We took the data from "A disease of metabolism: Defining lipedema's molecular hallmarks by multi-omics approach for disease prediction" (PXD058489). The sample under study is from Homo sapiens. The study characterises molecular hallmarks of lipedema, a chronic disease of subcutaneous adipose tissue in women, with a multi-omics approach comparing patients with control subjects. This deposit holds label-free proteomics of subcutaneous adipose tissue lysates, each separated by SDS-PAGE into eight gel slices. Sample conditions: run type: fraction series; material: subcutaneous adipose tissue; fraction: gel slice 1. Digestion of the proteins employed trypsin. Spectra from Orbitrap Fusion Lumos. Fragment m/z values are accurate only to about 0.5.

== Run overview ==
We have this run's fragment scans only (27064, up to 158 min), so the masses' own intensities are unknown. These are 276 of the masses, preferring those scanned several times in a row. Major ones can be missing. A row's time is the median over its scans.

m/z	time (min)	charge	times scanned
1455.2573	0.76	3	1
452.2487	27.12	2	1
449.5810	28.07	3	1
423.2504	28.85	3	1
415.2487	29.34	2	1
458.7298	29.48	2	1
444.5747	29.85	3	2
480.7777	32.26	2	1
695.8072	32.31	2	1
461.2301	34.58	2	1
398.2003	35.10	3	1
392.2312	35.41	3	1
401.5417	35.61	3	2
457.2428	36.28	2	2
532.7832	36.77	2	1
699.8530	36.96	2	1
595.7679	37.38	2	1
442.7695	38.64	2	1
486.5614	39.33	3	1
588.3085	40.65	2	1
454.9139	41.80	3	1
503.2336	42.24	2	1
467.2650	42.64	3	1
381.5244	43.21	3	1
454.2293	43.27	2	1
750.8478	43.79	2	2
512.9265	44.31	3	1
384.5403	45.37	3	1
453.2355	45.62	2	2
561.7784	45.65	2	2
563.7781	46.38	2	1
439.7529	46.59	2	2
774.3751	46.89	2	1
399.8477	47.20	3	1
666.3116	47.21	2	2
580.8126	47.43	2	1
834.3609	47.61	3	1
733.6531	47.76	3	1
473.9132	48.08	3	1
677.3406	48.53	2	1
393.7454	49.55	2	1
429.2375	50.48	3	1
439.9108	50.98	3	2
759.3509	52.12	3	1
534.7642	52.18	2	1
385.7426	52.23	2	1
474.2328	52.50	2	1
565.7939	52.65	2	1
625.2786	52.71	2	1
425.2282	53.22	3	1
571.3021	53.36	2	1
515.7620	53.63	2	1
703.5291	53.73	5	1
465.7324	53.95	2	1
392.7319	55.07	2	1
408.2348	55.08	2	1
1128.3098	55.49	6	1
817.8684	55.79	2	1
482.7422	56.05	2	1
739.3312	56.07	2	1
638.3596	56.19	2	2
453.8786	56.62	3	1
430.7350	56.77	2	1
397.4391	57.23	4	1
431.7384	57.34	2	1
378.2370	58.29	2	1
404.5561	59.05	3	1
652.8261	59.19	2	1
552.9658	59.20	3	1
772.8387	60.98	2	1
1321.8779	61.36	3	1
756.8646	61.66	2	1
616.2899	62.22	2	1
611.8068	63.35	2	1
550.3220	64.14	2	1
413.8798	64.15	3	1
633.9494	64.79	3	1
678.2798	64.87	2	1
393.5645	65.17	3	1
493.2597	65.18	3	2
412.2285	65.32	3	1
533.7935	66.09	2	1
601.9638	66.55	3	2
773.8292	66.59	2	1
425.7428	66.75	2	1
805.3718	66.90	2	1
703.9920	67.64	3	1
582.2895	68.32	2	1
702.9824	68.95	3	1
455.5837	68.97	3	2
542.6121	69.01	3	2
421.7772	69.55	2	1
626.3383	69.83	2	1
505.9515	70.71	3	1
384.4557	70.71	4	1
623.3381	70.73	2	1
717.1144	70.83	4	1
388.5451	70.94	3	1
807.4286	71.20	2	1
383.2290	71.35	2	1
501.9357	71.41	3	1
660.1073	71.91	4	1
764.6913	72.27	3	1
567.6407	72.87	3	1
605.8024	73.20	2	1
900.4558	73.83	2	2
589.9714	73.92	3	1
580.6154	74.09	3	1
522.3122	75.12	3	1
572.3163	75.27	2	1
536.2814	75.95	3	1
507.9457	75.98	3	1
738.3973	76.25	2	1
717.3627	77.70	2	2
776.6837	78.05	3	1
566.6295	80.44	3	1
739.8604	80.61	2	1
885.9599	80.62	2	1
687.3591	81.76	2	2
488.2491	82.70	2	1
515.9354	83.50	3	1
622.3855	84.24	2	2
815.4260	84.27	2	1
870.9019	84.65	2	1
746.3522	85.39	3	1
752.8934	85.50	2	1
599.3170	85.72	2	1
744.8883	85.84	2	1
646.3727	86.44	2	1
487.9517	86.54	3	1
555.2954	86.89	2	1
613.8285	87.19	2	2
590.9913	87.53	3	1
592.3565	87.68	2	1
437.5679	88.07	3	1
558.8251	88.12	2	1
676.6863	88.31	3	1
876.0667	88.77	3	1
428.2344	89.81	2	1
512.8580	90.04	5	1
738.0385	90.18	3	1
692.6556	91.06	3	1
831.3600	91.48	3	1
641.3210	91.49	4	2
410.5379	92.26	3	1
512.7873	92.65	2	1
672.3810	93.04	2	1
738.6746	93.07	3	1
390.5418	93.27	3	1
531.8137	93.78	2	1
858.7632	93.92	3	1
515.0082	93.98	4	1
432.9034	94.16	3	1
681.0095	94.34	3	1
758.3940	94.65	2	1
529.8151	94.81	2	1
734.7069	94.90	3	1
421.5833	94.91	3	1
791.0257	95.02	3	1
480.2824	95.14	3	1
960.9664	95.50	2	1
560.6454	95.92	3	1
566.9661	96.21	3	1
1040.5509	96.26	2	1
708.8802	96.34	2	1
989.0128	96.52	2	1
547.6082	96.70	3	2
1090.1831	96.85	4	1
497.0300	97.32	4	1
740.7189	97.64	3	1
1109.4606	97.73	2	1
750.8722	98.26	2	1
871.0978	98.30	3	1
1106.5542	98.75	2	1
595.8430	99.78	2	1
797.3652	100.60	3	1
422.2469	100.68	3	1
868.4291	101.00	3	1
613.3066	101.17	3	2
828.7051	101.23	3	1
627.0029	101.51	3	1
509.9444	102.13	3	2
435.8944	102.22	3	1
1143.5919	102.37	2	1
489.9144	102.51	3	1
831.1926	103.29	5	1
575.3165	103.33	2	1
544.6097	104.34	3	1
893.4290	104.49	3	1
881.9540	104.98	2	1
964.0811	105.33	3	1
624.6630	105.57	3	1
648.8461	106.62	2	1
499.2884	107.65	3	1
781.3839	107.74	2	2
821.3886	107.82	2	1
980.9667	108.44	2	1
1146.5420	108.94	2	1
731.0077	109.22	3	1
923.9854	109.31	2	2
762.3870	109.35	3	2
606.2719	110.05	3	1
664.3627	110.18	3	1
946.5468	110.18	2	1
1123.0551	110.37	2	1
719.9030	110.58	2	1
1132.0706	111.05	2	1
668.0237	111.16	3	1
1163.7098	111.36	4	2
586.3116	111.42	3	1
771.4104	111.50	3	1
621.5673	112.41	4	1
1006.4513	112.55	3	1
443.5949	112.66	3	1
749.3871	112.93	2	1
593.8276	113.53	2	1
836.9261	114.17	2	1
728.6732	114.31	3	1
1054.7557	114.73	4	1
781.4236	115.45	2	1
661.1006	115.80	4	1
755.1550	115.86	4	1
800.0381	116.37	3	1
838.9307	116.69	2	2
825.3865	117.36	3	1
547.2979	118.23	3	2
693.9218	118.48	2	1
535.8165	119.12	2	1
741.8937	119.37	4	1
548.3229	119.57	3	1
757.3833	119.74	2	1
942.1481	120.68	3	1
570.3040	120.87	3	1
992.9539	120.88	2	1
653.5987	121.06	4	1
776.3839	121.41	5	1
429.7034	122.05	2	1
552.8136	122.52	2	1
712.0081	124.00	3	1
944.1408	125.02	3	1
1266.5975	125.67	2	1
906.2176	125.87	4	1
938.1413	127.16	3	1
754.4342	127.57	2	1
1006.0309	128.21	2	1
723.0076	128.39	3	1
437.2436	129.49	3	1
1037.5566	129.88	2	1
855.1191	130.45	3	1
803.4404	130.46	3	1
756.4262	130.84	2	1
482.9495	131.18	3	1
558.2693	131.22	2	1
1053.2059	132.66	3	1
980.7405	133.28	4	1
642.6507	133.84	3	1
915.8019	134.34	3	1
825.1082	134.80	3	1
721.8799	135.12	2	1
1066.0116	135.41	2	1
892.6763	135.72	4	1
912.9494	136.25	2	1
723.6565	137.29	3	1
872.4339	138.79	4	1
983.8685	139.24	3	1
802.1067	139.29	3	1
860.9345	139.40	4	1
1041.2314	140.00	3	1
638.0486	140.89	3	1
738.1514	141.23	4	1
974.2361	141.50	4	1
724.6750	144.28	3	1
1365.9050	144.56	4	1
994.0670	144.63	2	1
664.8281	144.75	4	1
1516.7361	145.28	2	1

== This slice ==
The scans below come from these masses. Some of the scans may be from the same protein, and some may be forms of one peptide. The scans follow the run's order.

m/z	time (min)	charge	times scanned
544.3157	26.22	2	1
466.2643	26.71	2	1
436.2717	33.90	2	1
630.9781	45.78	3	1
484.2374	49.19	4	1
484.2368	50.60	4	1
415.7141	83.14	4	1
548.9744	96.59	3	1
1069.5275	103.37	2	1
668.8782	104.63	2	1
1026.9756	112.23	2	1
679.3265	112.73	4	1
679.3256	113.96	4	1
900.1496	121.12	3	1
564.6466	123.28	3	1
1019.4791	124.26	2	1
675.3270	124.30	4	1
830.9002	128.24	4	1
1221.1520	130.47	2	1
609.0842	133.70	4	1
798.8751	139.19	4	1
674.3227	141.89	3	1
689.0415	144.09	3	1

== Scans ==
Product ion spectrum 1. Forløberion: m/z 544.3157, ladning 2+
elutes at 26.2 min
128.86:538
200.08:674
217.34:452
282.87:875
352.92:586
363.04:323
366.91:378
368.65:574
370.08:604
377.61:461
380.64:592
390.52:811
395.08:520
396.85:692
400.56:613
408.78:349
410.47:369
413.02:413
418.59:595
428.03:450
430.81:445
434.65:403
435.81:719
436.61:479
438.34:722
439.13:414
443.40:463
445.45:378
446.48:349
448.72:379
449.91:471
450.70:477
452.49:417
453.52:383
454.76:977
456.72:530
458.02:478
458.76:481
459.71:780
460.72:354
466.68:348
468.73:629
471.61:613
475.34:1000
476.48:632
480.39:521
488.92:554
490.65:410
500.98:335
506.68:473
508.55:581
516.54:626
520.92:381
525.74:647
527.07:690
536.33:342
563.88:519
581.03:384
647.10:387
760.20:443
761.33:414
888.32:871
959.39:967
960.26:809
Peak annotations: {"647.10": "y5", "760.20": "y6", "888.32": "y7", "959.39": "y8", "480.39": "y8(2+)", "200.08": "b2"}
Best match: KAQLEQSKR - 0.90
Protein: Spectrin beta chain, erythrocytic (SPTB, P11277)

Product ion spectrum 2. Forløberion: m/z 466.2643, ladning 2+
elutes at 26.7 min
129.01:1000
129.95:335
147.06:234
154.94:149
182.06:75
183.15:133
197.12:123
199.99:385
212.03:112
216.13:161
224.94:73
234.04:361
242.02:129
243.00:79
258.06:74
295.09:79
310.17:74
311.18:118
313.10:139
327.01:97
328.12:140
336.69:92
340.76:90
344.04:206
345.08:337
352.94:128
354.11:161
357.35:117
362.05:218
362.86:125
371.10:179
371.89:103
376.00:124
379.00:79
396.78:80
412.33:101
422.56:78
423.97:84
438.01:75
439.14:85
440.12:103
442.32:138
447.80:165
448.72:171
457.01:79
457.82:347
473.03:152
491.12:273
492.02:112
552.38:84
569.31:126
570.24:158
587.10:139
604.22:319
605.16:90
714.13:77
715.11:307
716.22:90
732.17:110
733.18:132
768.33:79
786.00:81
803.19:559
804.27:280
Relative to scan 1, the neutral mass is about 156.10 Da lighter. The peaks in common include that scan's b2. Shifted by that mass: scan 1's y5 to 491.12 (y4 here), y6 to 604.22 (y5 here), y7 to 732.17 (y6 here), y8 to 803.19 (y7 here).
Peak annotations: {"147.06": "y1", "234.04": "y2", "362.05": "y3", "491.12": "y4", "604.22": "y5", "732.17": "y6", "803.19": "y7", "199.99": "b2", "328.12": "b3", "570.24": "b5", "129.01": "y1-H2O", "345.08": "y3-NH3", "714.13": "y6-H2O", "182.06": "b2-H2O", "310.17": "b3-H2O", "768.33": "b7-NH3", "492.02": "y4 isotope", "605.16": "y5 isotope", "804.27": "y7 isotope"}
Best match: KAQLEQSK - 0.99
Protein: Spectrin beta chain, erythrocytic (SPTB, P11277)

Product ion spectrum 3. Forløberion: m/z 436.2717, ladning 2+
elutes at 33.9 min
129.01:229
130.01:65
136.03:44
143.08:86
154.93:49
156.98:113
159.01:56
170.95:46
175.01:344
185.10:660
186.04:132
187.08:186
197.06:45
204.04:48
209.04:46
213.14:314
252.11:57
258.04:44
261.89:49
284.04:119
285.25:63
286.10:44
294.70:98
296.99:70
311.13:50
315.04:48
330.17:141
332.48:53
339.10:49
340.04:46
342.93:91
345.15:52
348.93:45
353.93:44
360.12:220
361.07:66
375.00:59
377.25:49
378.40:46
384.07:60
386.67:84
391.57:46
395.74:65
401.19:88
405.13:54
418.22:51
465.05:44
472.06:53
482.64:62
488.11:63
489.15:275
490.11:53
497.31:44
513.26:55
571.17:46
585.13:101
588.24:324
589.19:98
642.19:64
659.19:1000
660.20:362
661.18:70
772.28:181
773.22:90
Peak annotations: {"175.01": "y1", "360.12": "y3", "489.15": "y4", "588.24": "y5", "294.70": "y5(2+)", "659.19": "y6", "330.17": "y6(2+)", "772.28": "y7", "386.67": "y7(2+)", "213.14": "b2", "284.04": "b3", "156.98": "y1-H2O", "571.17": "y5-NH3", "185.10": "a2", "361.07": "y3 isotope", "490.11": "y4 isotope", "589.19": "y5 isotope", "660.20": "y6 isotope", "773.22": "y7 isotope"}
Best match: VLAVEGKR - 0.99
Protein: Spectrin beta chain, erythrocytic (SPTB, P11277)

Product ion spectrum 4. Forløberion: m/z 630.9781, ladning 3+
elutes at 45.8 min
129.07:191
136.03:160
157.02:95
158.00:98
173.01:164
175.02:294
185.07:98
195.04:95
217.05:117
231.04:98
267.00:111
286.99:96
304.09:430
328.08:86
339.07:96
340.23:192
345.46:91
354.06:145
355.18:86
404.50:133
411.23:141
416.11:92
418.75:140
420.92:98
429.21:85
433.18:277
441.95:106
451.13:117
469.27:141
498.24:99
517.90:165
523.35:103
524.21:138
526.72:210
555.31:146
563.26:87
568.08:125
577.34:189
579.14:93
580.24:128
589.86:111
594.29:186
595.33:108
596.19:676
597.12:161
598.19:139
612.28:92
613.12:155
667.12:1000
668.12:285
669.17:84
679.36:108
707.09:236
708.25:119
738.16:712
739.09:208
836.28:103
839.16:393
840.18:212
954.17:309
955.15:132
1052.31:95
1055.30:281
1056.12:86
Peak annotations: {"175.02": "y1", "304.09": "y2", "433.18": "y3", "596.19": "y4", "667.12": "y5", "738.16": "y6", "839.16": "y7", "954.17": "y8", "1055.30": "y9", "129.07": "b2(2+)", "594.29": "b5", "707.09": "b6", "354.06": "b6(2+)", "836.28": "b7", "418.75": "b7(2+)", "469.27": "b8(2+)", "1052.31": "b9", "526.72": "b9(2+)", "577.34": "b10(2+)", "157.02": "y1-H2O", "286.99": "y2-NH3", "136.03": "imm. Y", "597.12": "y4 isotope", "668.12": "y5 isotope", "708.25": "b6 isotope", "739.09": "y6 isotope", "840.18": "y7 isotope", "955.15": "y8 isotope", "1056.12": "y9 isotope"}
Best match: KKHEAIETDTAAYEER - 0.99
Protein: Spectrin beta chain, erythrocytic (SPTB, P11277)

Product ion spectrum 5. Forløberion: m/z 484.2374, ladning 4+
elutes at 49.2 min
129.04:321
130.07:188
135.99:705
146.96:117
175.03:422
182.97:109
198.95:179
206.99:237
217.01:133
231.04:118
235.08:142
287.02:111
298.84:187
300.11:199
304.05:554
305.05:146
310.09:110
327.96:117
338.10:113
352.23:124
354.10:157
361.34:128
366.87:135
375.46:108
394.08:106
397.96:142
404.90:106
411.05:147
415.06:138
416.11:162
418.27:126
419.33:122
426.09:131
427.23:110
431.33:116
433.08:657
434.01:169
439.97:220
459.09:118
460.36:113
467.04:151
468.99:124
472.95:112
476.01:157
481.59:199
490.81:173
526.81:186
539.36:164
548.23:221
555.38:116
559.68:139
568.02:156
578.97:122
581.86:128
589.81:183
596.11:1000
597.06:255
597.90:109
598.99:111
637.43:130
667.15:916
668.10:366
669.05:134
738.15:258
Peak annotations: no assignments
Best match: not identified

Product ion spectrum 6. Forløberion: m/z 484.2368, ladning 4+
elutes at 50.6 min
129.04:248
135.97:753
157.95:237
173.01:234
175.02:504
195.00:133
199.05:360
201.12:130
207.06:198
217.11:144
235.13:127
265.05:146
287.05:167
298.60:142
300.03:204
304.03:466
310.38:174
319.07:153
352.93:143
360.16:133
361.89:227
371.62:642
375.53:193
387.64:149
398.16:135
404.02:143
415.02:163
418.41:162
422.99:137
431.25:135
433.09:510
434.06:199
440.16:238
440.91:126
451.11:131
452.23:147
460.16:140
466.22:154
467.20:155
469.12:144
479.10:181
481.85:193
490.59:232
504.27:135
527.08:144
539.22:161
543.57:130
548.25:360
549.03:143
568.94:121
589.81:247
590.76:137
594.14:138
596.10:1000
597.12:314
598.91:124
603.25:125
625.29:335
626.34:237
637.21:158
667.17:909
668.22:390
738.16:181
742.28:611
Relative to scan 4, the neutral mass is about 43.01 Da heavier. Shared peaks include that scan's y1, y2, y3, y4, y5 and y6. Moved by the same mass, divided by the ion's charge: scan 4's b5 to 637.21, b7(2+) to 440.16, b8(2+) to 490.59, b9(2+) to 548.25, b10(2+) to 598.91.
Peak annotations: {"175.02": "y1", "304.03": "y2", "433.09": "y3", "596.10": "y4", "667.17": "y5", "738.16": "y6", "300.03": "b2", "637.21": "b5", "319.07": "b5(2+)", "440.16": "b7(2+)", "490.59": "b8(2+)", "548.25": "b9(2+)", "598.91": "b10(2+)", "157.95": "y1-NH3", "287.05": "y2-NH3", "625.29": "b11-H2O(2+)", "742.28": "b13-H2O(2+)", "135.97": "imm. Y", "434.06": "y3 isotope", "597.12": "y4 isotope", "668.22": "y5 isotope"}
Best match: KK[Carbamyl]HEAIETDTAAYEER - 0.65; else K[Carbamyl]KHEAIETDTAAYEER - 0.20
The doubt is over which residue is modified.
Protein: Spectrin beta chain, erythrocytic (SPTB, P11277)

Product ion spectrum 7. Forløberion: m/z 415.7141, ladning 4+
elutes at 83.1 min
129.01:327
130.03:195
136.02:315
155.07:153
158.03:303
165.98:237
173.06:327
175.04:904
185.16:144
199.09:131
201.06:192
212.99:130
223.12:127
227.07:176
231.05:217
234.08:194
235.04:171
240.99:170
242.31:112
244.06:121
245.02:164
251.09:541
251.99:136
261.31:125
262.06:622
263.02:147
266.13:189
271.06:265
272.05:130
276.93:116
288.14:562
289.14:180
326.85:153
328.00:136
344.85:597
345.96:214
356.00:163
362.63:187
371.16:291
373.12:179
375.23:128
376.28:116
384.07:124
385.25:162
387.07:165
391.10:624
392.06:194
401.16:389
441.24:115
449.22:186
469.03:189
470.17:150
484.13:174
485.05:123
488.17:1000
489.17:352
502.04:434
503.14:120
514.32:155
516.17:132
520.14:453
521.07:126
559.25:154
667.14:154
Peak annotations: {"175.04": "y1", "262.06": "y2", "391.10": "y3", "520.14": "y4", "266.13": "b2", "385.25": "b6(2+)", "514.32": "b8(2+)", "244.06": "y2-H2O", "245.02": "y2-NH3", "392.06": "y3 isotope", "521.07": "y4 isotope"}
Best match: KHKDFLEELEESR - 0.99
Protein: Spectrin beta chain, erythrocytic (SPTB, P11277)

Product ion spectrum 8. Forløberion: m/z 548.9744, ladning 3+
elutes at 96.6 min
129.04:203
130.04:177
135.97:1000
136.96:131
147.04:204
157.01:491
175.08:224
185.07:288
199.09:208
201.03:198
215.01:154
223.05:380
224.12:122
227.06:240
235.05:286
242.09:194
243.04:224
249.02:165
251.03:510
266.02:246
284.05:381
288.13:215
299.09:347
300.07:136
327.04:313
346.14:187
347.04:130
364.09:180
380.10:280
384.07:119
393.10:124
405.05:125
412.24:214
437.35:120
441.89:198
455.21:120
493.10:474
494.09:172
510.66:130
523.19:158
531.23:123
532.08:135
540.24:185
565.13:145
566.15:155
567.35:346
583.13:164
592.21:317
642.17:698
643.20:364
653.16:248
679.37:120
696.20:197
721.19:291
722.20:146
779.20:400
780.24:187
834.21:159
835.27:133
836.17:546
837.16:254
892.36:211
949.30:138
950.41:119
Peak annotations: {"147.04": "y1", "284.05": "y2", "455.21": "y3", "583.13": "y4", "696.20": "y5", "405.05": "y6(2+)", "251.03": "b2", "364.09": "b3", "493.10": "b4", "592.21": "b5", "721.19": "b6", "836.17": "b7", "949.30": "b8", "266.02": "y2-H2O", "566.15": "y4-NH3", "223.05": "a2", "494.09": "b4 isotope", "722.20": "b6 isotope", "837.16": "b7 isotope"}
Best match: HLLEVEDLLQK[Carbamyl]HK - 0.85
Protein: Spectrin beta chain, erythrocytic (SPTB, P11277)

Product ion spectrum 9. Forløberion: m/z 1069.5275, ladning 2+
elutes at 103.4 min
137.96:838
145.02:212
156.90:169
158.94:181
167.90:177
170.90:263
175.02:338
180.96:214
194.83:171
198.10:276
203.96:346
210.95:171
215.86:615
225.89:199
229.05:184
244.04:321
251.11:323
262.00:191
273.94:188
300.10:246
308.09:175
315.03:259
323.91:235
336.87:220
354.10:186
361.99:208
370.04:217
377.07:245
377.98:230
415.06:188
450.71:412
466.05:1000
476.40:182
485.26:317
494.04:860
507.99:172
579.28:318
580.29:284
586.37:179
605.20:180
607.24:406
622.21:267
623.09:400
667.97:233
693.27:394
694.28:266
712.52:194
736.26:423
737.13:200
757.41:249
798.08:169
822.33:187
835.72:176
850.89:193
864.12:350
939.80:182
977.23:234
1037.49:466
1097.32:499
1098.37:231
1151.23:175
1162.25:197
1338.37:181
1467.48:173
Peak annotations: {"175.02": "y1", "757.41": "y7", "507.99": "y9(2+)", "170.90": "b2", "494.04": "b5", "607.24": "b6", "736.26": "b7", "864.12": "b8", "977.23": "b9", "156.90": "y1-H2O", "229.05": "y2-NH3", "579.28": "a6", "737.13": "b7 isotope"}
Best match: GLDAHLEQIFQEAHGM[Oxidation]VAR - 0.98
Protein: Spectrin beta chain, erythrocytic (SPTB, P11277)

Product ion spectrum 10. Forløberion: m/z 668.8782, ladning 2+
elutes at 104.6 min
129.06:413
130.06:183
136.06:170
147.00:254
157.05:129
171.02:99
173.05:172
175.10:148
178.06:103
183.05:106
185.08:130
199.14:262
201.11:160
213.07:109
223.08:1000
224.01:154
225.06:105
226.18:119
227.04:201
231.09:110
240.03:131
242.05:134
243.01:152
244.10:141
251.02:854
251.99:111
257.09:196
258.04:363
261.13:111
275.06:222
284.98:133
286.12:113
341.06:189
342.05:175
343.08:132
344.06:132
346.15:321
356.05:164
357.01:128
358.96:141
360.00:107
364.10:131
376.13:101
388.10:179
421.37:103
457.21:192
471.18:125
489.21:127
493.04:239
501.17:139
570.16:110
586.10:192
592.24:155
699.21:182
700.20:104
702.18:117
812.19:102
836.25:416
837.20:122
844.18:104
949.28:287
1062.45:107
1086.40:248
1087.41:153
Compared with scan 8, this peptide measures about 308.16 Da lighter. Recurring here: that scan's b2, b3, b4, b5, b7, b8 and y1. Moved by the same mass: scan 8's y4 to 275.06 (y2 here), y5 to 388.10 (y3 here).
Peak annotations: {"147.00": "y1", "275.06": "y2", "388.10": "y3", "501.17": "y4", "1086.40": "y9", "251.02": "b2", "364.10": "b3", "493.04": "b4", "592.24": "b5", "836.25": "b7", "949.28": "b8", "1062.45": "b9", "257.09": "y2-H2O", "258.04": "y2-NH3", "346.15": "b3-H2O", "223.08": "a2", "129.06": "y1-H2O or y2-H2O(2+)", "837.20": "b7 isotope", "1087.41": "y9 isotope"}
Best match: HLLEVEDLLQK - 0.99
Protein: Spectrin beta chain, erythrocytic (SPTB, P11277)

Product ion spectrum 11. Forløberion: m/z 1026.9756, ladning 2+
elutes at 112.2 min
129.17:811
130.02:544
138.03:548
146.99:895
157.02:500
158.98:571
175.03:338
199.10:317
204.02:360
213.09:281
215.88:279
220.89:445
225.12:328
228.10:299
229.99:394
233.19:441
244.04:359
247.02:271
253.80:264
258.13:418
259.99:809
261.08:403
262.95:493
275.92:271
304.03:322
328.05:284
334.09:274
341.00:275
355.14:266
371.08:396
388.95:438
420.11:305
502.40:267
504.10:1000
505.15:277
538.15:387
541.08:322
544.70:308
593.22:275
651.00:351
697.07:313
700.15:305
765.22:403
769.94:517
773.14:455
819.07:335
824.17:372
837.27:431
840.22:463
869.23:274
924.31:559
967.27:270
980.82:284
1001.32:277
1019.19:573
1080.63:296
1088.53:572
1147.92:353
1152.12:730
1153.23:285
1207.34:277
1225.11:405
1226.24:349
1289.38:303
Peak annotations: {"146.99": "y1", "259.99": "y2", "837.27": "y6", "1152.12": "y9", "1289.38": "y10", "233.19": "a2", "388.95": "y3 or b3", "504.10": "y4 or b4", "651.00": "b5 or y5", "158.98": "imm. W", "1153.23": "y9 isotope"}
Best match: LFQDM[Oxidation]LHSIDWM[Oxidation]DEIK - 0.99
Protein: Spectrin beta chain, erythrocytic (SPTB, P11277)

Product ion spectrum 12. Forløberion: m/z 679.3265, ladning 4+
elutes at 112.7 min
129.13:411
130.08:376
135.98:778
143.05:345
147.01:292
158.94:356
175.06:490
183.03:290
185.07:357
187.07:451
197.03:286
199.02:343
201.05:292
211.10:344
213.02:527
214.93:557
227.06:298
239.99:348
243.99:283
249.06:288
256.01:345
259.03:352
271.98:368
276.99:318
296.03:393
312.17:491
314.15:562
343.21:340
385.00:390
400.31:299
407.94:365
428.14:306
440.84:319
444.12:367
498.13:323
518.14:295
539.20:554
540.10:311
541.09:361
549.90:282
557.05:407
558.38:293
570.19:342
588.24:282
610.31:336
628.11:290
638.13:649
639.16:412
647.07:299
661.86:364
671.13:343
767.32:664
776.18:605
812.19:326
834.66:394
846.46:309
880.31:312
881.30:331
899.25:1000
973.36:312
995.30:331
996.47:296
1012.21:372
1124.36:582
Peak annotations: {"175.06": "y1", "312.17": "y2", "539.20": "y4", "638.13": "y5", "767.32": "y6", "880.31": "y7", "995.30": "y8", "1124.36": "y9", "776.18": "y13(2+)", "444.12": "b3", "628.11": "b5", "158.94": "imm. W"}
Best match: EKWLAEM[Oxidation]EMPDTLEDLEVVQHR - 0.50; else EKWLAEMEM[Oxidation]PDTLEDLEVVQHR - 0.45
The doubt is over which residue is modified.
Protein: Spectrin beta chain, erythrocytic (SPTB, P11277)

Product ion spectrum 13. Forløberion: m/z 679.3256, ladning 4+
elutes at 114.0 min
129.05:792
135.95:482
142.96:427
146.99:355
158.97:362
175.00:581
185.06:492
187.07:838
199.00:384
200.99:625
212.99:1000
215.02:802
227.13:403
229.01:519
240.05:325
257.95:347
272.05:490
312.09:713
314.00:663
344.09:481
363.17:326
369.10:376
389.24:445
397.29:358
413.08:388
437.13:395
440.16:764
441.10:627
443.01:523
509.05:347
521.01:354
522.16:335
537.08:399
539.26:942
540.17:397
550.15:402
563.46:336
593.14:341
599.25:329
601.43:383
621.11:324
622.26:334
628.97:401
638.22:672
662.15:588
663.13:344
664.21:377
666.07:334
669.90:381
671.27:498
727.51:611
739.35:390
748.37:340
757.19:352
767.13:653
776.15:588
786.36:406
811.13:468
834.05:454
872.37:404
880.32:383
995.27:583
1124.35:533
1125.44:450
Peak annotations: {"175.00": "y1", "312.09": "y2", "440.16": "y3", "539.26": "y4", "638.22": "y5", "767.13": "y6", "880.32": "y7", "995.27": "y8", "1124.35": "y9", "669.90": "y11(2+)", "727.51": "y12(2+)", "776.15": "y13(2+)", "257.95": "b2", "757.19": "b6", "739.35": "b12(2+)", "158.97": "imm. W", "540.17": "y4 isotope", "1125.44": "y9 isotope"}
Best match: EKWLAEMEM[Oxidation]PDTLEDLEVVQHR - 0.75; else EKWLAEM[Oxidation]EMPDTLEDLEVVQHR - 0.25
The doubt is over which residue is modified.
Protein: Spectrin beta chain, erythrocytic (SPTB, P11277)

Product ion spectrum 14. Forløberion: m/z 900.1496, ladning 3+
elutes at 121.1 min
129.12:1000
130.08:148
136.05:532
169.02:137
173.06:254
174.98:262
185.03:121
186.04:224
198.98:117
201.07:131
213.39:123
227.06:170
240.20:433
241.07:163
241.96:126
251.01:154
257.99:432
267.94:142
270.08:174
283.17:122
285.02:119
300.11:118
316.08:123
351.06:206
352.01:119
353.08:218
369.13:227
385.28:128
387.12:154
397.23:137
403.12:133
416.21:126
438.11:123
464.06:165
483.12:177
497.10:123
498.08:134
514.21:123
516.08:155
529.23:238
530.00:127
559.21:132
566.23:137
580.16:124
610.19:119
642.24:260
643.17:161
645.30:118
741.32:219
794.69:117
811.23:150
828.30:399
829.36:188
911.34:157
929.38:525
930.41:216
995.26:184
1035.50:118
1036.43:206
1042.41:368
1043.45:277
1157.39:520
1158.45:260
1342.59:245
Peak annotations: {"174.98": "y1", "416.21": "y3", "529.23": "y4", "642.24": "y5", "741.32": "y6", "828.30": "y7", "929.38": "y8", "1042.41": "y9", "1157.39": "y10", "1342.59": "y12", "1036.43": "y18(2+)", "257.99": "b2", "483.12": "b8(2+)", "285.02": "y2-H2O", "497.10": "b4-H2O", "498.08": "b4-NH3", "610.19": "b5-H2O", "387.12": "b3 or b6-H2O(2+)", "811.23": "y14(2+) or y7-NH3", "911.34": "y16(2+) or y8-H2O", "136.05": "imm. Y", "829.36": "y7 isotope", "930.41": "y8 isotope", "1043.45": "y9 isotope", "1158.45": "y10 isotope"}
Best match: EKEQIYSSLDYGKDLTSVLILQR - 0.99
Protein: Spectrin beta chain, erythrocytic (SPTB, P11277)

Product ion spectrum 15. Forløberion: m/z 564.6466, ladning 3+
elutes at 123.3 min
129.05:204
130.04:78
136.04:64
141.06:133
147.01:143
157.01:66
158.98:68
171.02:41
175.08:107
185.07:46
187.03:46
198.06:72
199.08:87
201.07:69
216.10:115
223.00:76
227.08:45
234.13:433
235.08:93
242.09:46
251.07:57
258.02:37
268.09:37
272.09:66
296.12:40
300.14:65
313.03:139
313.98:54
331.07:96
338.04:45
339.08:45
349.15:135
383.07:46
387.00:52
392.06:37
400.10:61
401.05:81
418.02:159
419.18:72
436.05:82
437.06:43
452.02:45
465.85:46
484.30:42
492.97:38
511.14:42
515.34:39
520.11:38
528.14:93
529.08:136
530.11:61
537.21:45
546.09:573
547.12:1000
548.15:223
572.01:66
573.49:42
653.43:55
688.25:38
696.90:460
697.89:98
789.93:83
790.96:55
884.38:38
Peak annotations: {"175.08": "y1", "331.07": "y2", "418.02": "y3", "546.09": "y4", "515.34": "y8(2+)", "653.43": "y10(2+)", "436.05": "y10(3+)", "696.90": "y11(2+)", "789.93": "y12(2+)", "300.14": "b2", "313.03": "y2-H2O", "400.10": "y3-H2O", "401.05": "y3-NH3", "528.14": "y4-H2O", "529.08": "y4-NH3", "272.09": "a2", "136.04": "imm. Y", "158.98": "imm. W", "530.11": "y4-NH3 isotope"}
Best match: LWSYLQELLQSRR - 0.99
Protein: Spectrin beta chain, erythrocytic (SPTB, P11277)

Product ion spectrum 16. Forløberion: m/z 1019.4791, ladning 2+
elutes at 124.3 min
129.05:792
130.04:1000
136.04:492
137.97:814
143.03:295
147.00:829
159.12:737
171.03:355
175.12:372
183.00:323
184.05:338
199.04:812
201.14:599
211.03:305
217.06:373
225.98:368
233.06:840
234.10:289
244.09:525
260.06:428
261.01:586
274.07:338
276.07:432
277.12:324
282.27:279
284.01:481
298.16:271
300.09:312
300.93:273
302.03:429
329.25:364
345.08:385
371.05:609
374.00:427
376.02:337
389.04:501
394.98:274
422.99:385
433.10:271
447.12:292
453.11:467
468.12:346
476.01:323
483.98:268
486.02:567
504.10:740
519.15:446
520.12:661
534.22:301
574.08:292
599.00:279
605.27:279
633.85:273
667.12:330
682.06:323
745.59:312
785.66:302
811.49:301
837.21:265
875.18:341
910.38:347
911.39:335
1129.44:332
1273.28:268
Peak annotations: {"147.00": "y1", "260.06": "y2", "1273.28": "y10", "261.01": "b2", "233.06": "a2", "389.04": "b3 or y3", "504.10": "y4 or b4"}
Best match: LFQDM[Oxidation]LHSIDWMDEIK as its M+1 isotope - 0.40; else LFQDMLHSIDWM[Oxidation]DEIK as its M+1 isotope - 0.10
The doubt is over which residue is modified.
Protein: Spectrin beta chain, erythrocytic (SPTB, P11277), if the peptide is right

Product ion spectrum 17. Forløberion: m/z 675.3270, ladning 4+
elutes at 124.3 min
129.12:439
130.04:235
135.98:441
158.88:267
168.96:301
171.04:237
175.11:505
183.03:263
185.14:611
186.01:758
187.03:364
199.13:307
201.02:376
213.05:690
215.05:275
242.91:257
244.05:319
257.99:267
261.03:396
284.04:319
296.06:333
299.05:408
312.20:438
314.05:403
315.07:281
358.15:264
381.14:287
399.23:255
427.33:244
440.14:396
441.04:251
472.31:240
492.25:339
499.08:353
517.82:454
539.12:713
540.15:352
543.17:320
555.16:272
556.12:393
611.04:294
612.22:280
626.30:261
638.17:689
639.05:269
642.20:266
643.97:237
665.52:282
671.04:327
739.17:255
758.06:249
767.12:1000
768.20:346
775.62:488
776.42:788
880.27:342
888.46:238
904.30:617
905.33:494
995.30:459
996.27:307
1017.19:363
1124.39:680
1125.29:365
Peak annotations: {"175.11": "y1", "312.20": "y2", "440.14": "y3", "539.12": "y4", "638.17": "y5", "767.12": "y6", "880.27": "y7", "995.30": "y8", "1124.39": "y9", "775.62": "y13(2+)", "517.82": "y13(3+)", "257.99": "b2", "888.46": "b7", "1017.19": "b8", "611.04": "b5-NH3", "739.17": "b6-H2O", "671.04": "p-H2O(4+)", "158.88": "imm. W", "639.05": "y5 isotope", "768.20": "y6 isotope", "996.27": "y8 isotope", "1125.29": "y9 isotope"}
Best match: EKWLAEMEMPDTLEDLEVVQHR - 0.98
Protein: Spectrin beta chain, erythrocytic (SPTB, P11277)

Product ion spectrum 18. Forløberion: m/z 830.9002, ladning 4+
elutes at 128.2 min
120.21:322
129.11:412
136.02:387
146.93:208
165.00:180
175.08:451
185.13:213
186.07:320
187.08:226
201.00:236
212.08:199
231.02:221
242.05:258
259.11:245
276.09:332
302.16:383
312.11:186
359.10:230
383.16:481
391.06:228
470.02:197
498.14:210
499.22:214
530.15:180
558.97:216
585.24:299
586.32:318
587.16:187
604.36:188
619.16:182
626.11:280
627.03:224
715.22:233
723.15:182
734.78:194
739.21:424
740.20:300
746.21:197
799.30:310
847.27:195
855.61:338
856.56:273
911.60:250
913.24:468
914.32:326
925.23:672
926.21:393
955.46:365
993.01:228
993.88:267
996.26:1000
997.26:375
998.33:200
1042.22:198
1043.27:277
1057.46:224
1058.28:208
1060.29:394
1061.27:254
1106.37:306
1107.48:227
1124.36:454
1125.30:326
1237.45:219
Peak annotations: {"175.08": "y1", "312.11": "y2", "383.16": "y3", "498.14": "y4", "626.11": "y5", "739.21": "y6", "925.23": "y7", "996.26": "y8", "1124.36": "y9", "1237.45": "y10", "619.16": "y10(2+)", "855.61": "y15(2+)", "993.88": "y17(2+)", "1057.46": "y18(2+)", "799.30": "b7", "913.24": "b8", "1060.29": "b9", "604.36": "b10(2+)", "1043.27": "b9-NH3", "1042.22": "b18(2+) or b9-H2O", "914.32": "b8 isotope", "926.21": "y7 isotope", "997.26": "y8 isotope", "1061.27": "b9 isotope", "1125.30": "y9 isotope"}
Best match: KNLQDAENFFQFQGDADDLKAWLQDAHR - 0.99
Protein: Spectrin beta chain, erythrocytic (SPTB, P11277)

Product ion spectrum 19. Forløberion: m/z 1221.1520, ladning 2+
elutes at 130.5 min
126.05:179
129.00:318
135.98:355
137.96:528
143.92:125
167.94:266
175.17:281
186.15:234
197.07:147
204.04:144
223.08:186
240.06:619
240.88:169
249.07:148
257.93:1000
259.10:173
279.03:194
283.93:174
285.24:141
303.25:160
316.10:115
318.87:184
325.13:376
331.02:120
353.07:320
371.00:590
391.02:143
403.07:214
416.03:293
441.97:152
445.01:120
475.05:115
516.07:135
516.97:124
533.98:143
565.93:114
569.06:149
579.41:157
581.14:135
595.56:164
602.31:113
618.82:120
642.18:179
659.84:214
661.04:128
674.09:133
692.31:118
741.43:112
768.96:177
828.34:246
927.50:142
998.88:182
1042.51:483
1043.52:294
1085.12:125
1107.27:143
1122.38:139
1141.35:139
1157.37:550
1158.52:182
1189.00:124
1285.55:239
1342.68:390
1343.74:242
Against scan 14, this peptide measures about 257.14 Da lighter. Shared peaks include that scan's y3, y5, y6, y7, y9, y10 and y12.
Peak annotations: {"416.03": "y3", "642.18": "y5", "741.43": "y6", "828.34": "y7", "1042.51": "y9", "1157.37": "y10", "579.41": "y10(2+)", "1285.55": "y11", "1342.68": "y12", "257.93": "b2", "371.00": "b3", "533.98": "b4", "240.06": "b2-H2O", "353.07": "b3-H2O", "516.07": "b4-H2O", "135.98": "imm. Y", "1043.52": "y9 isotope", "1158.52": "y10 isotope", "1343.74": "y12 isotope"}
Best match: EQIYSSLDYGKDLTSVLILQR - 0.99
Protein: Spectrin beta chain, erythrocytic (SPTB, P11277)

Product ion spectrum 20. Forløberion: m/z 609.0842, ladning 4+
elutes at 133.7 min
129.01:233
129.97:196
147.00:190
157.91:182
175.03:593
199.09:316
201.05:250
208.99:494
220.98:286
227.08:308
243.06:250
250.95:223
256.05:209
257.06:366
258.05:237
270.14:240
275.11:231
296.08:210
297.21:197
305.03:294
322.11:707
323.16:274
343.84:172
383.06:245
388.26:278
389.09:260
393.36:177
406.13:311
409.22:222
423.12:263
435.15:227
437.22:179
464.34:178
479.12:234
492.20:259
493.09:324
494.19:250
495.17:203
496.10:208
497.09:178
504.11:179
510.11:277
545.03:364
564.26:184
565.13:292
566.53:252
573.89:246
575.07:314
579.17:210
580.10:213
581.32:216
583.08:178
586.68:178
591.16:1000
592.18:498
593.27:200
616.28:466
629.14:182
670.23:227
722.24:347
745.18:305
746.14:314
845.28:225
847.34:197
Against scan 10, this peptide measures about 1096.57 Da heavier. The peaks in common include that scan's y1, y2 and y3.
Peak annotations: {"147.00": "y1", "275.11": "y2", "388.26": "y3", "616.28": "y5", "745.18": "y6", "208.99": "b2", "322.11": "b3", "435.15": "b4", "722.24": "b7", "129.01": "y1-H2O", "257.06": "y2-H2O"}
Best match: AHLLSAEFGK[Carbamyl]HLLEVEDLLQK - 0.75
Protein: Spectrin beta chain, erythrocytic (SPTB, P11277), if the peptide is right

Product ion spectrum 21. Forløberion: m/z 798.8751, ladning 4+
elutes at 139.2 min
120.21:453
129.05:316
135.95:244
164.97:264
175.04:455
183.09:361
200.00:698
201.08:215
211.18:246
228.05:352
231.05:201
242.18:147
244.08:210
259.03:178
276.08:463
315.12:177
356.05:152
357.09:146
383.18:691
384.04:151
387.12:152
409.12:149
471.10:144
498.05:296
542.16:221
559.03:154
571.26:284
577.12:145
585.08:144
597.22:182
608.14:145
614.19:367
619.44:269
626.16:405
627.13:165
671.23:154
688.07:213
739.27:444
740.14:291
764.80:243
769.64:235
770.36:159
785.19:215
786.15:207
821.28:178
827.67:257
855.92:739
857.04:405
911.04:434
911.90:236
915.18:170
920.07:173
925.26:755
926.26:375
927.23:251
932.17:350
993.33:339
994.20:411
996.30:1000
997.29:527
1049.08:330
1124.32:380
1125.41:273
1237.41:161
Against scan 18, the neutral mass is about 128.10 Da lighter. Shared peaks include scan 18's y5, y6, y7, y8, y9, y10, y10(2+) and y15(2+). Moved by the same mass, divided by the ion's charge: scan 18's b7 to 671.23 (b6 here), b8 to 785.19 (b7 here), b9 to 932.17 (b8 here), y18(2+) to 993.33 (y17(2+) here).
Peak annotations: {"175.04": "y1", "383.18": "y3", "498.05": "y4", "626.16": "y5", "739.27": "y6", "925.26": "y7", "996.30": "y8", "1124.32": "y9", "1237.41": "y10", "619.44": "y10(2+)", "769.64": "y13(2+)", "855.92": "y15(2+)", "920.07": "y16(2+)", "993.33": "y17(2+)", "228.05": "b2", "356.05": "b3", "471.10": "b4", "542.16": "b5", "671.23": "b6", "785.19": "b7", "932.17": "b8", "915.18": "b8-NH3", "200.00": "a2", "827.67": "b14(2+) or y14(2+)", "120.21": "imm. F", "384.04": "y3 isotope", "627.13": "y5 isotope", "926.26": "y7 isotope", "997.29": "y8 isotope", "1125.41": "y9 isotope"}
Best match: NLQDAENFFQFQGDADDLKAWLQDAHR - 0.99
Protein: Spectrin beta chain, erythrocytic (SPTB, P11277)

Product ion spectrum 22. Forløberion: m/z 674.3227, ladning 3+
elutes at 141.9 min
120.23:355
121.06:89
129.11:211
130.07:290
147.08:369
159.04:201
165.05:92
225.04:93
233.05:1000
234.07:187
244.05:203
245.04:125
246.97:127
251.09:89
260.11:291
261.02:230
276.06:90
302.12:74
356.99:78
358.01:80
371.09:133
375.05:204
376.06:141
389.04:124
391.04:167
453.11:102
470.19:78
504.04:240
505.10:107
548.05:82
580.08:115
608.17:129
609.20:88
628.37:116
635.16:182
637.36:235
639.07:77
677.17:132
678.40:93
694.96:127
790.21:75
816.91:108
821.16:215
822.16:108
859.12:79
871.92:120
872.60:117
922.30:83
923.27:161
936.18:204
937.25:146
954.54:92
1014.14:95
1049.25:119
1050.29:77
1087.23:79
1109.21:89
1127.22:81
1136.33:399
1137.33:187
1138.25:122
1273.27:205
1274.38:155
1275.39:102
Peak annotations: {"147.08": "y1", "260.11": "y2", "635.16": "y5", "821.16": "y6", "936.18": "y7", "1049.25": "y8", "1136.33": "y9", "1273.27": "y10", "637.36": "y10(2+)", "954.54": "y15(2+)", "233.05": "a2", "371.09": "y3-H2O or b3-H2O", "389.04": "y3 or b3", "504.04": "y4 or b4", "816.91": "y13(2+) or b13(2+)", "159.04": "imm. W", "822.16": "y6 isotope", "937.25": "y7 isotope", "1050.29": "y8 isotope", "1137.33": "y9 isotope", "1274.38": "y10 isotope"}
Best match: LFQDMLHSIDWMDEIK - 0.99
Protein: Spectrin beta chain, erythrocytic (SPTB, P11277)

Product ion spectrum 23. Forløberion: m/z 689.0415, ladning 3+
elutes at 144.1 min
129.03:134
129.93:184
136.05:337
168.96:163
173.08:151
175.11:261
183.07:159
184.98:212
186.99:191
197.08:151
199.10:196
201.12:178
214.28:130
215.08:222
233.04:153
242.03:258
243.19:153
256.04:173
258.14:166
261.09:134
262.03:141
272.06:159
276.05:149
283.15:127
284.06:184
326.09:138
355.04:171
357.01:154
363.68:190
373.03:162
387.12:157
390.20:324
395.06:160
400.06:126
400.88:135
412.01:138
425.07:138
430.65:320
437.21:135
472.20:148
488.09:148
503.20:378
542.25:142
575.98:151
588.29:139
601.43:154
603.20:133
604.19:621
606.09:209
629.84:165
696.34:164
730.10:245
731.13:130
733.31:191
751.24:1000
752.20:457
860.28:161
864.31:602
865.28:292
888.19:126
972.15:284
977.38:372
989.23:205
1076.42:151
Peak annotations: {"175.11": "y1", "262.03": "y2", "390.20": "y3", "503.20": "y4", "604.19": "y5", "751.24": "y6", "864.31": "y7", "977.38": "y8", "1076.42": "y9", "603.20": "y10(2+)", "276.05": "b2", "575.98": "b4", "860.28": "b7", "430.65": "b7(2+)", "989.23": "b8", "601.43": "b10(2+)", "373.03": "y3-NH3", "733.31": "y6-H2O", "387.12": "b3-H2O", "730.10": "b6-NH3", "731.13": "b6-NH3 isotope", "752.20": "y6 isotope", "865.28": "y7 isotope"}
Best match: FQEK[Carbamyl]GNLEVLLFTIQSR - 0.90
Protein: Spectrin beta chain, erythrocytic (SPTB, P11277)

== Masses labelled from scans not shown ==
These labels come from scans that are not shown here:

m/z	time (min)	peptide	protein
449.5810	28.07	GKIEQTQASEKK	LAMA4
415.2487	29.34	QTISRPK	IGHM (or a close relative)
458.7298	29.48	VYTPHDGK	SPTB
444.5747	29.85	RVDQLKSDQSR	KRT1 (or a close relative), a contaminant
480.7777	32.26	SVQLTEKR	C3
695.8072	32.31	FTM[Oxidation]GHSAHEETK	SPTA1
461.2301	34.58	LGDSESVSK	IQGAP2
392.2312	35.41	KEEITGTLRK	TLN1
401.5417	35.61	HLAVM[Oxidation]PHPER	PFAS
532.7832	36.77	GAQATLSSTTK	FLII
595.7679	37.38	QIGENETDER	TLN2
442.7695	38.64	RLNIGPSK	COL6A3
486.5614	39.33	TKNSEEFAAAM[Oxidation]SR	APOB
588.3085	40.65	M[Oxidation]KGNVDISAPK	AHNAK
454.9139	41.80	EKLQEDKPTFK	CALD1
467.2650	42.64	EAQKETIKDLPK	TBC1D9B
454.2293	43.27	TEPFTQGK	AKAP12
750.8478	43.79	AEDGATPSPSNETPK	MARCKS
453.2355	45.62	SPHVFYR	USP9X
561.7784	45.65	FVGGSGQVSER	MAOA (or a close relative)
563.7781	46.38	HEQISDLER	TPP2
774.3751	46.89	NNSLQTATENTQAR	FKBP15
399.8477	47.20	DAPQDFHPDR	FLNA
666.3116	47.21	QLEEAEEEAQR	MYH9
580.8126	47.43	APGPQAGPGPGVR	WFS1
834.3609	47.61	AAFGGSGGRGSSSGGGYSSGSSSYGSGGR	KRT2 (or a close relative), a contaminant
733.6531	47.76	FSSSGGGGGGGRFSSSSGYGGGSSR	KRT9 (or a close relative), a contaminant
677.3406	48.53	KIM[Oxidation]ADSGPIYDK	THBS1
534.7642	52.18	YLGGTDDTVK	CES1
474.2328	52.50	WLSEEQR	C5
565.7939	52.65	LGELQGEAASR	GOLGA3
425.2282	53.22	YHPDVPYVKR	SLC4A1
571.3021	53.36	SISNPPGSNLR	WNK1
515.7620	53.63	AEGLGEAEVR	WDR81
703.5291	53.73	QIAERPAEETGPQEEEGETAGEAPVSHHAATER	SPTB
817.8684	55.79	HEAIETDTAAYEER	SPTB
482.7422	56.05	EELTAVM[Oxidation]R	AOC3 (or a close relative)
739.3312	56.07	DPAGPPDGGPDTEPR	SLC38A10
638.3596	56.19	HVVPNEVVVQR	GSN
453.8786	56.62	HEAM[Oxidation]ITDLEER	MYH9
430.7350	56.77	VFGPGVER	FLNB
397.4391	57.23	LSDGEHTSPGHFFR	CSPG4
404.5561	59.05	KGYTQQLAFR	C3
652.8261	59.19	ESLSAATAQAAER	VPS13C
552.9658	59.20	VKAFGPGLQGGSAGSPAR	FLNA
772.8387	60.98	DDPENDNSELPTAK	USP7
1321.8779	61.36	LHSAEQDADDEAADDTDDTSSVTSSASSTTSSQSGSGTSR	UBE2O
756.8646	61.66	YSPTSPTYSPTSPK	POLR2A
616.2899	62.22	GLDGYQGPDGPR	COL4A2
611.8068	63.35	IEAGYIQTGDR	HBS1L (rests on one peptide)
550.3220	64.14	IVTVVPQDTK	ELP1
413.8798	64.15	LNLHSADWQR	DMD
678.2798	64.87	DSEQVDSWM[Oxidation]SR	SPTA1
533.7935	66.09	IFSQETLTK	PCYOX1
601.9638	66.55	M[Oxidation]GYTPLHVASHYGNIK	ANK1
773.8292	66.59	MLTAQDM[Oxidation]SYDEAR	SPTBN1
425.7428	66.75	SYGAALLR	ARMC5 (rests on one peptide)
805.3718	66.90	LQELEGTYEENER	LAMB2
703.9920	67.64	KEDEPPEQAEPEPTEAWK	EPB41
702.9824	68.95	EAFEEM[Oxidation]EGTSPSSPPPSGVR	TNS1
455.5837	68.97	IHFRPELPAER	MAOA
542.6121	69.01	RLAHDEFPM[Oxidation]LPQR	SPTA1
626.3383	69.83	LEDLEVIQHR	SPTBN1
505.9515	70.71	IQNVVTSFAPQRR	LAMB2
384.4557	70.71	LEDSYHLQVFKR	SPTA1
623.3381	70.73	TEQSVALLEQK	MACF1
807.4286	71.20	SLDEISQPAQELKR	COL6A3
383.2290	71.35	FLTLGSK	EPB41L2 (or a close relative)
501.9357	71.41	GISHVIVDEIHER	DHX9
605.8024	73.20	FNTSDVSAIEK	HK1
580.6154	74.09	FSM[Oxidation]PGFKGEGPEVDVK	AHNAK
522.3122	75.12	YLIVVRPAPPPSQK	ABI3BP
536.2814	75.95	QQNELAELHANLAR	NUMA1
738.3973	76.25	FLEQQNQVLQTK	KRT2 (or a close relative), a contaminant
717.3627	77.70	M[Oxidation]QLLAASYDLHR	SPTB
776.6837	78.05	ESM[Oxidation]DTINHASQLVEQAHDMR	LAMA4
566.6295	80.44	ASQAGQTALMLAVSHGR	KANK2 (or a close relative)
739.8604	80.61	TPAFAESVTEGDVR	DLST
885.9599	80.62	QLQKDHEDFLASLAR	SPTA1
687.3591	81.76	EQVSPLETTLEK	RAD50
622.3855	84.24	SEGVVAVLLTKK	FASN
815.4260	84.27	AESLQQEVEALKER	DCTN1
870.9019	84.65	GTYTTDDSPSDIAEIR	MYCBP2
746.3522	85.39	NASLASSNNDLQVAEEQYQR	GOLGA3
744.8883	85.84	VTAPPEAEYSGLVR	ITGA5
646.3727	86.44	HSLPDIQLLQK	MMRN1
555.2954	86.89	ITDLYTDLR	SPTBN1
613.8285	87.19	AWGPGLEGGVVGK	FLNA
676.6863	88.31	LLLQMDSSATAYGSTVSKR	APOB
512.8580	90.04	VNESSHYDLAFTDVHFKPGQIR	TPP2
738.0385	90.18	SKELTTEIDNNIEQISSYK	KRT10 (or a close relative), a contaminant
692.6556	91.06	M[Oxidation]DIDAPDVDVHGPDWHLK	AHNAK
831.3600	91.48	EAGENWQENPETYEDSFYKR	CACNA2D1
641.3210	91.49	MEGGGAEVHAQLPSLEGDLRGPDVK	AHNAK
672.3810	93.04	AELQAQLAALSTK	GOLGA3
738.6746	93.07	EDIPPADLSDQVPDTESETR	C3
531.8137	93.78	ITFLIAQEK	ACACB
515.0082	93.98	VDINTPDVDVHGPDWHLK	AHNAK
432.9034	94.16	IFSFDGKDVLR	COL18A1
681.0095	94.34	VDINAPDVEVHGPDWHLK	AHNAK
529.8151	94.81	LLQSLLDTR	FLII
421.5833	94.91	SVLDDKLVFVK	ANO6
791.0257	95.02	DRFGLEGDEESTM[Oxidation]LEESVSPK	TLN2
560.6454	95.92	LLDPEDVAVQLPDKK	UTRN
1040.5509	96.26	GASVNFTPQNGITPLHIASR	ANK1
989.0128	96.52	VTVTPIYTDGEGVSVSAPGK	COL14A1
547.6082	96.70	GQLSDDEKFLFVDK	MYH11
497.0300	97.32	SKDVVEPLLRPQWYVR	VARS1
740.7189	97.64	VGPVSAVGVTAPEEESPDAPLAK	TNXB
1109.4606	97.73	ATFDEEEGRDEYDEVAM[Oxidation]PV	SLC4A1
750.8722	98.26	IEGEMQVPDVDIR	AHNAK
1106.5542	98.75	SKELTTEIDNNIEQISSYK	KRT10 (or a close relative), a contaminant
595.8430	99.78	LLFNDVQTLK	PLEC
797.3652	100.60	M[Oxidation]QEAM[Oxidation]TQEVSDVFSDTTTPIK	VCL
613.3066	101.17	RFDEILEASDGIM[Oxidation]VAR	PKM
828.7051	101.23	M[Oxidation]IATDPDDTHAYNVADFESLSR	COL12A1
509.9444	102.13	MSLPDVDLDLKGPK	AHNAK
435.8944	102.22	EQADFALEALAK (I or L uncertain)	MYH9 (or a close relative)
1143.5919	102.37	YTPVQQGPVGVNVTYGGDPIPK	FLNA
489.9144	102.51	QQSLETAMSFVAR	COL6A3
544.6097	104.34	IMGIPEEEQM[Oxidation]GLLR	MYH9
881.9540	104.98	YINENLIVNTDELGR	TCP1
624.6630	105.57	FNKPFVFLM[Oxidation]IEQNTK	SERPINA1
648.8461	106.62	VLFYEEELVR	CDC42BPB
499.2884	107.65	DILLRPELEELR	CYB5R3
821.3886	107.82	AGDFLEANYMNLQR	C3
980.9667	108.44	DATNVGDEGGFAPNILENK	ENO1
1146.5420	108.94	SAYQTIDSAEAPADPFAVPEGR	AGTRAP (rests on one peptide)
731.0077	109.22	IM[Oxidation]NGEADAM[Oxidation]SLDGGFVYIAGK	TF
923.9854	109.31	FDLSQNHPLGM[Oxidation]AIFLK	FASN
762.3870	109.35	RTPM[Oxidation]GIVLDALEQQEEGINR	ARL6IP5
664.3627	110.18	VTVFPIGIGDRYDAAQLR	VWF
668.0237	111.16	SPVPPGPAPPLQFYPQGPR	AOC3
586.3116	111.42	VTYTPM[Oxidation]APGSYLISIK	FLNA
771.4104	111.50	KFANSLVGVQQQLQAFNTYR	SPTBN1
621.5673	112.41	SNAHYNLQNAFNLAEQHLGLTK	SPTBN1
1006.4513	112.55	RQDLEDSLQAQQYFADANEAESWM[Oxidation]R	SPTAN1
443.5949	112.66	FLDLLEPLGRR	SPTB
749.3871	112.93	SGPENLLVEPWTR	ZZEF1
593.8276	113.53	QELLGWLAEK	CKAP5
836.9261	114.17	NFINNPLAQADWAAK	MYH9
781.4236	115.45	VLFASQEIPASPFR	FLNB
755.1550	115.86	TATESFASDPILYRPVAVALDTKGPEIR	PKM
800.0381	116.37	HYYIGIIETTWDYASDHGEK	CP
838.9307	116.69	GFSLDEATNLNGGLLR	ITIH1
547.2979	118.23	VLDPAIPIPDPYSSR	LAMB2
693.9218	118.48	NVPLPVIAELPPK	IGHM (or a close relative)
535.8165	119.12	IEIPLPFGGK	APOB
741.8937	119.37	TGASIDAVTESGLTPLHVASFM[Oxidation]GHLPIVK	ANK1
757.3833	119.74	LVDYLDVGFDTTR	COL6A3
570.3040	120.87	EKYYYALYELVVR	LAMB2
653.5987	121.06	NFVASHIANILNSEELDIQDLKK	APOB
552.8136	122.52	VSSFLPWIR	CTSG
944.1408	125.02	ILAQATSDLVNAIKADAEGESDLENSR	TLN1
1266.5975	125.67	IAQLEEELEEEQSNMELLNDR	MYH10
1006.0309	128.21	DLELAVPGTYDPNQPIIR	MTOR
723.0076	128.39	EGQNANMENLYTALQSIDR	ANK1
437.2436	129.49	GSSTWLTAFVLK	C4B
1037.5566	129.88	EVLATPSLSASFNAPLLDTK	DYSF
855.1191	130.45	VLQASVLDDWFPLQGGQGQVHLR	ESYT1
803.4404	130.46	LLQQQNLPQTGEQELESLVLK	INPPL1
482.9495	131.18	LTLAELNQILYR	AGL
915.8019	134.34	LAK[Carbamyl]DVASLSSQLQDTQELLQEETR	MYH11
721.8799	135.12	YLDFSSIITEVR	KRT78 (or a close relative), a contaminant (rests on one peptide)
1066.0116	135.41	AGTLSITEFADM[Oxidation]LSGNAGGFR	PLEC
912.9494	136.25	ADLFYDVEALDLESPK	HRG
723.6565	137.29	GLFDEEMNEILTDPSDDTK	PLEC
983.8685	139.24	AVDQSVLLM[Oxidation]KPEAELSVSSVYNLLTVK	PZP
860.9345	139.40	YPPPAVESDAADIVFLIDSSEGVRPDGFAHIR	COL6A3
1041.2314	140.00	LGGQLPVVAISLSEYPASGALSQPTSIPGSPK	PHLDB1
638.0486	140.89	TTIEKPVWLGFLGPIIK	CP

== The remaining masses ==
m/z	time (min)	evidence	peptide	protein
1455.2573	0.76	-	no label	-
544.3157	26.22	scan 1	KAQLEQSKR	SPTB
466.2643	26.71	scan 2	KAQLEQSK	SPTB
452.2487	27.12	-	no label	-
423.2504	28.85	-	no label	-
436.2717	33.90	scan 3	VLAVEGKR	SPTB
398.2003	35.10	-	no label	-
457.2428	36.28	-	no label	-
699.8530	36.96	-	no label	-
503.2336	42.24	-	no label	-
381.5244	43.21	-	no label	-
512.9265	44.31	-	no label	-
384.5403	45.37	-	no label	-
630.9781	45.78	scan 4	KKHEAIETDTAAYEER	SPTB
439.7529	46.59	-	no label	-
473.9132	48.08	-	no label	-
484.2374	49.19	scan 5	no label	-
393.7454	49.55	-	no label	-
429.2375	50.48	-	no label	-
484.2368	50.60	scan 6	KK[Carbamyl]HEAIETDTAAYEER (site uncertain)	SPTB
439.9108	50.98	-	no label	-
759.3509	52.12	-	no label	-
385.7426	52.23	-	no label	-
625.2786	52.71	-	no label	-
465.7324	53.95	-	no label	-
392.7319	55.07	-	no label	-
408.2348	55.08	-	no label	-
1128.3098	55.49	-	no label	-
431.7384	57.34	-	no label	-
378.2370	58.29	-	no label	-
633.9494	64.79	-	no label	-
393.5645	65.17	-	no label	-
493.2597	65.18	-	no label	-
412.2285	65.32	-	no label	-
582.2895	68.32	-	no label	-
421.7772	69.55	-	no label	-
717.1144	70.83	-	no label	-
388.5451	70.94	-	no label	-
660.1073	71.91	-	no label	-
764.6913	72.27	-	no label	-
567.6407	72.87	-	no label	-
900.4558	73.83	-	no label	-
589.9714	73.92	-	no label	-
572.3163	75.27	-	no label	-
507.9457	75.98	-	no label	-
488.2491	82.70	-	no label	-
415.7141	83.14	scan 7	KHKDFLEELEESR	SPTB
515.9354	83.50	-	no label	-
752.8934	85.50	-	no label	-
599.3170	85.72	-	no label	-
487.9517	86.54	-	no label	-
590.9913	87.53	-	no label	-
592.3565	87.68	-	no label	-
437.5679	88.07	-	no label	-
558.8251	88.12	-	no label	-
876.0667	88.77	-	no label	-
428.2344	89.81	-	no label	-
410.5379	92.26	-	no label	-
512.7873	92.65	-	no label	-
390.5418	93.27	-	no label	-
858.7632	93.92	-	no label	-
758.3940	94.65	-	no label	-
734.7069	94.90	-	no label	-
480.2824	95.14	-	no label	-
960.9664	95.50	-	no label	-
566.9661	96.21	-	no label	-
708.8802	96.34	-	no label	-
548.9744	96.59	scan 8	HLLEVEDLLQK[Carbamyl]HK	SPTB
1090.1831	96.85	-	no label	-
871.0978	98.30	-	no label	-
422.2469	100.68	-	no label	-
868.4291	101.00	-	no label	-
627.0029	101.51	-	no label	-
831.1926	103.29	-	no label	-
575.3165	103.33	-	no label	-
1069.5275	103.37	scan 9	GLDAHLEQIFQEAHGM[Oxidation]VAR	SPTB
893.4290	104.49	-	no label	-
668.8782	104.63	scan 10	HLLEVEDLLQK	SPTB
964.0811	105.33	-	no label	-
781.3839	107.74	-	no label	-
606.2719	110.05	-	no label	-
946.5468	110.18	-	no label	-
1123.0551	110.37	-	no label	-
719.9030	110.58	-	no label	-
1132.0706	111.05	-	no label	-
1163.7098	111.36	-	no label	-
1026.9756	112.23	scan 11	LFQDM[Oxidation]LHSIDWM[Oxidation]DEIK	SPTB
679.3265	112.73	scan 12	EKWLAEM[Oxidation]EMPDTLEDLEVVQHR (site uncertain)	SPTB
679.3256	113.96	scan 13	EKWLAEMEM[Oxidation]PDTLEDLEVVQHR (site uncertain)	SPTB
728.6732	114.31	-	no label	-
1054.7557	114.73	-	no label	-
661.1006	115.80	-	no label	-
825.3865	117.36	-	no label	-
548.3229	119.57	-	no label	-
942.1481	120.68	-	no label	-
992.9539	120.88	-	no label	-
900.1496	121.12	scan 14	EKEQIYSSLDYGKDLTSVLILQR	SPTB
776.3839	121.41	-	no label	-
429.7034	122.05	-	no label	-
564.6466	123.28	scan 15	LWSYLQELLQSRR	SPTB
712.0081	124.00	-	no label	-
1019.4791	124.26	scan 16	LFQDM[Oxidation]LHSIDWMDEIK as its M+1 isotope (only a guess)	SPTB, if the peptide is right
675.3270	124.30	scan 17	EKWLAEMEMPDTLEDLEVVQHR	SPTB
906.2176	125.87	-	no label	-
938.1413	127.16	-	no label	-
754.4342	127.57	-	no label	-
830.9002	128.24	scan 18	KNLQDAENFFQFQGDADDLKAWLQDAHR	SPTB
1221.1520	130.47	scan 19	EQIYSSLDYGKDLTSVLILQR	SPTB
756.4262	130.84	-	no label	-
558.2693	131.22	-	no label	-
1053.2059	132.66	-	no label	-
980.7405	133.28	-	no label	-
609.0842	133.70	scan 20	AHLLSAEFGK[Carbamyl]HLLEVEDLLQK (uncertain)	SPTB, if the peptide is right
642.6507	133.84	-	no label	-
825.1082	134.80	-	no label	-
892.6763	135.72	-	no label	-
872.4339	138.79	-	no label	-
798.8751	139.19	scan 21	NLQDAENFFQFQGDADDLKAWLQDAHR	SPTB
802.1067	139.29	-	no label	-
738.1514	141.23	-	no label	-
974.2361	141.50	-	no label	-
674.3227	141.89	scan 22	LFQDMLHSIDWMDEIK	SPTB
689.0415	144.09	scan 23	FQEK[Carbamyl]GNLEVLLFTIQSR	SPTB
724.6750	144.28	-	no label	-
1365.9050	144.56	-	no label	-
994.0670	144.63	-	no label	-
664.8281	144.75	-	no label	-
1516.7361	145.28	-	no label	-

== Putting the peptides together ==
- Scans 1, 2, 3, 4, 6, 7, 8, 9, 10, 11, 12, 13, 14, 15, 17, 18, 19, 21, 22 and 23: 16 peptides of Spectrin beta chain, erythrocytic (SPTB, P11277). These scans cover residues 282-289, 356-372, 462-477, 509-521, 533-548, 559-571, 630-638, 655-677, 688-706, 737-764, 784-796 and 868-889 of its 2137 residues. Scans 16 and 20 may belong here too.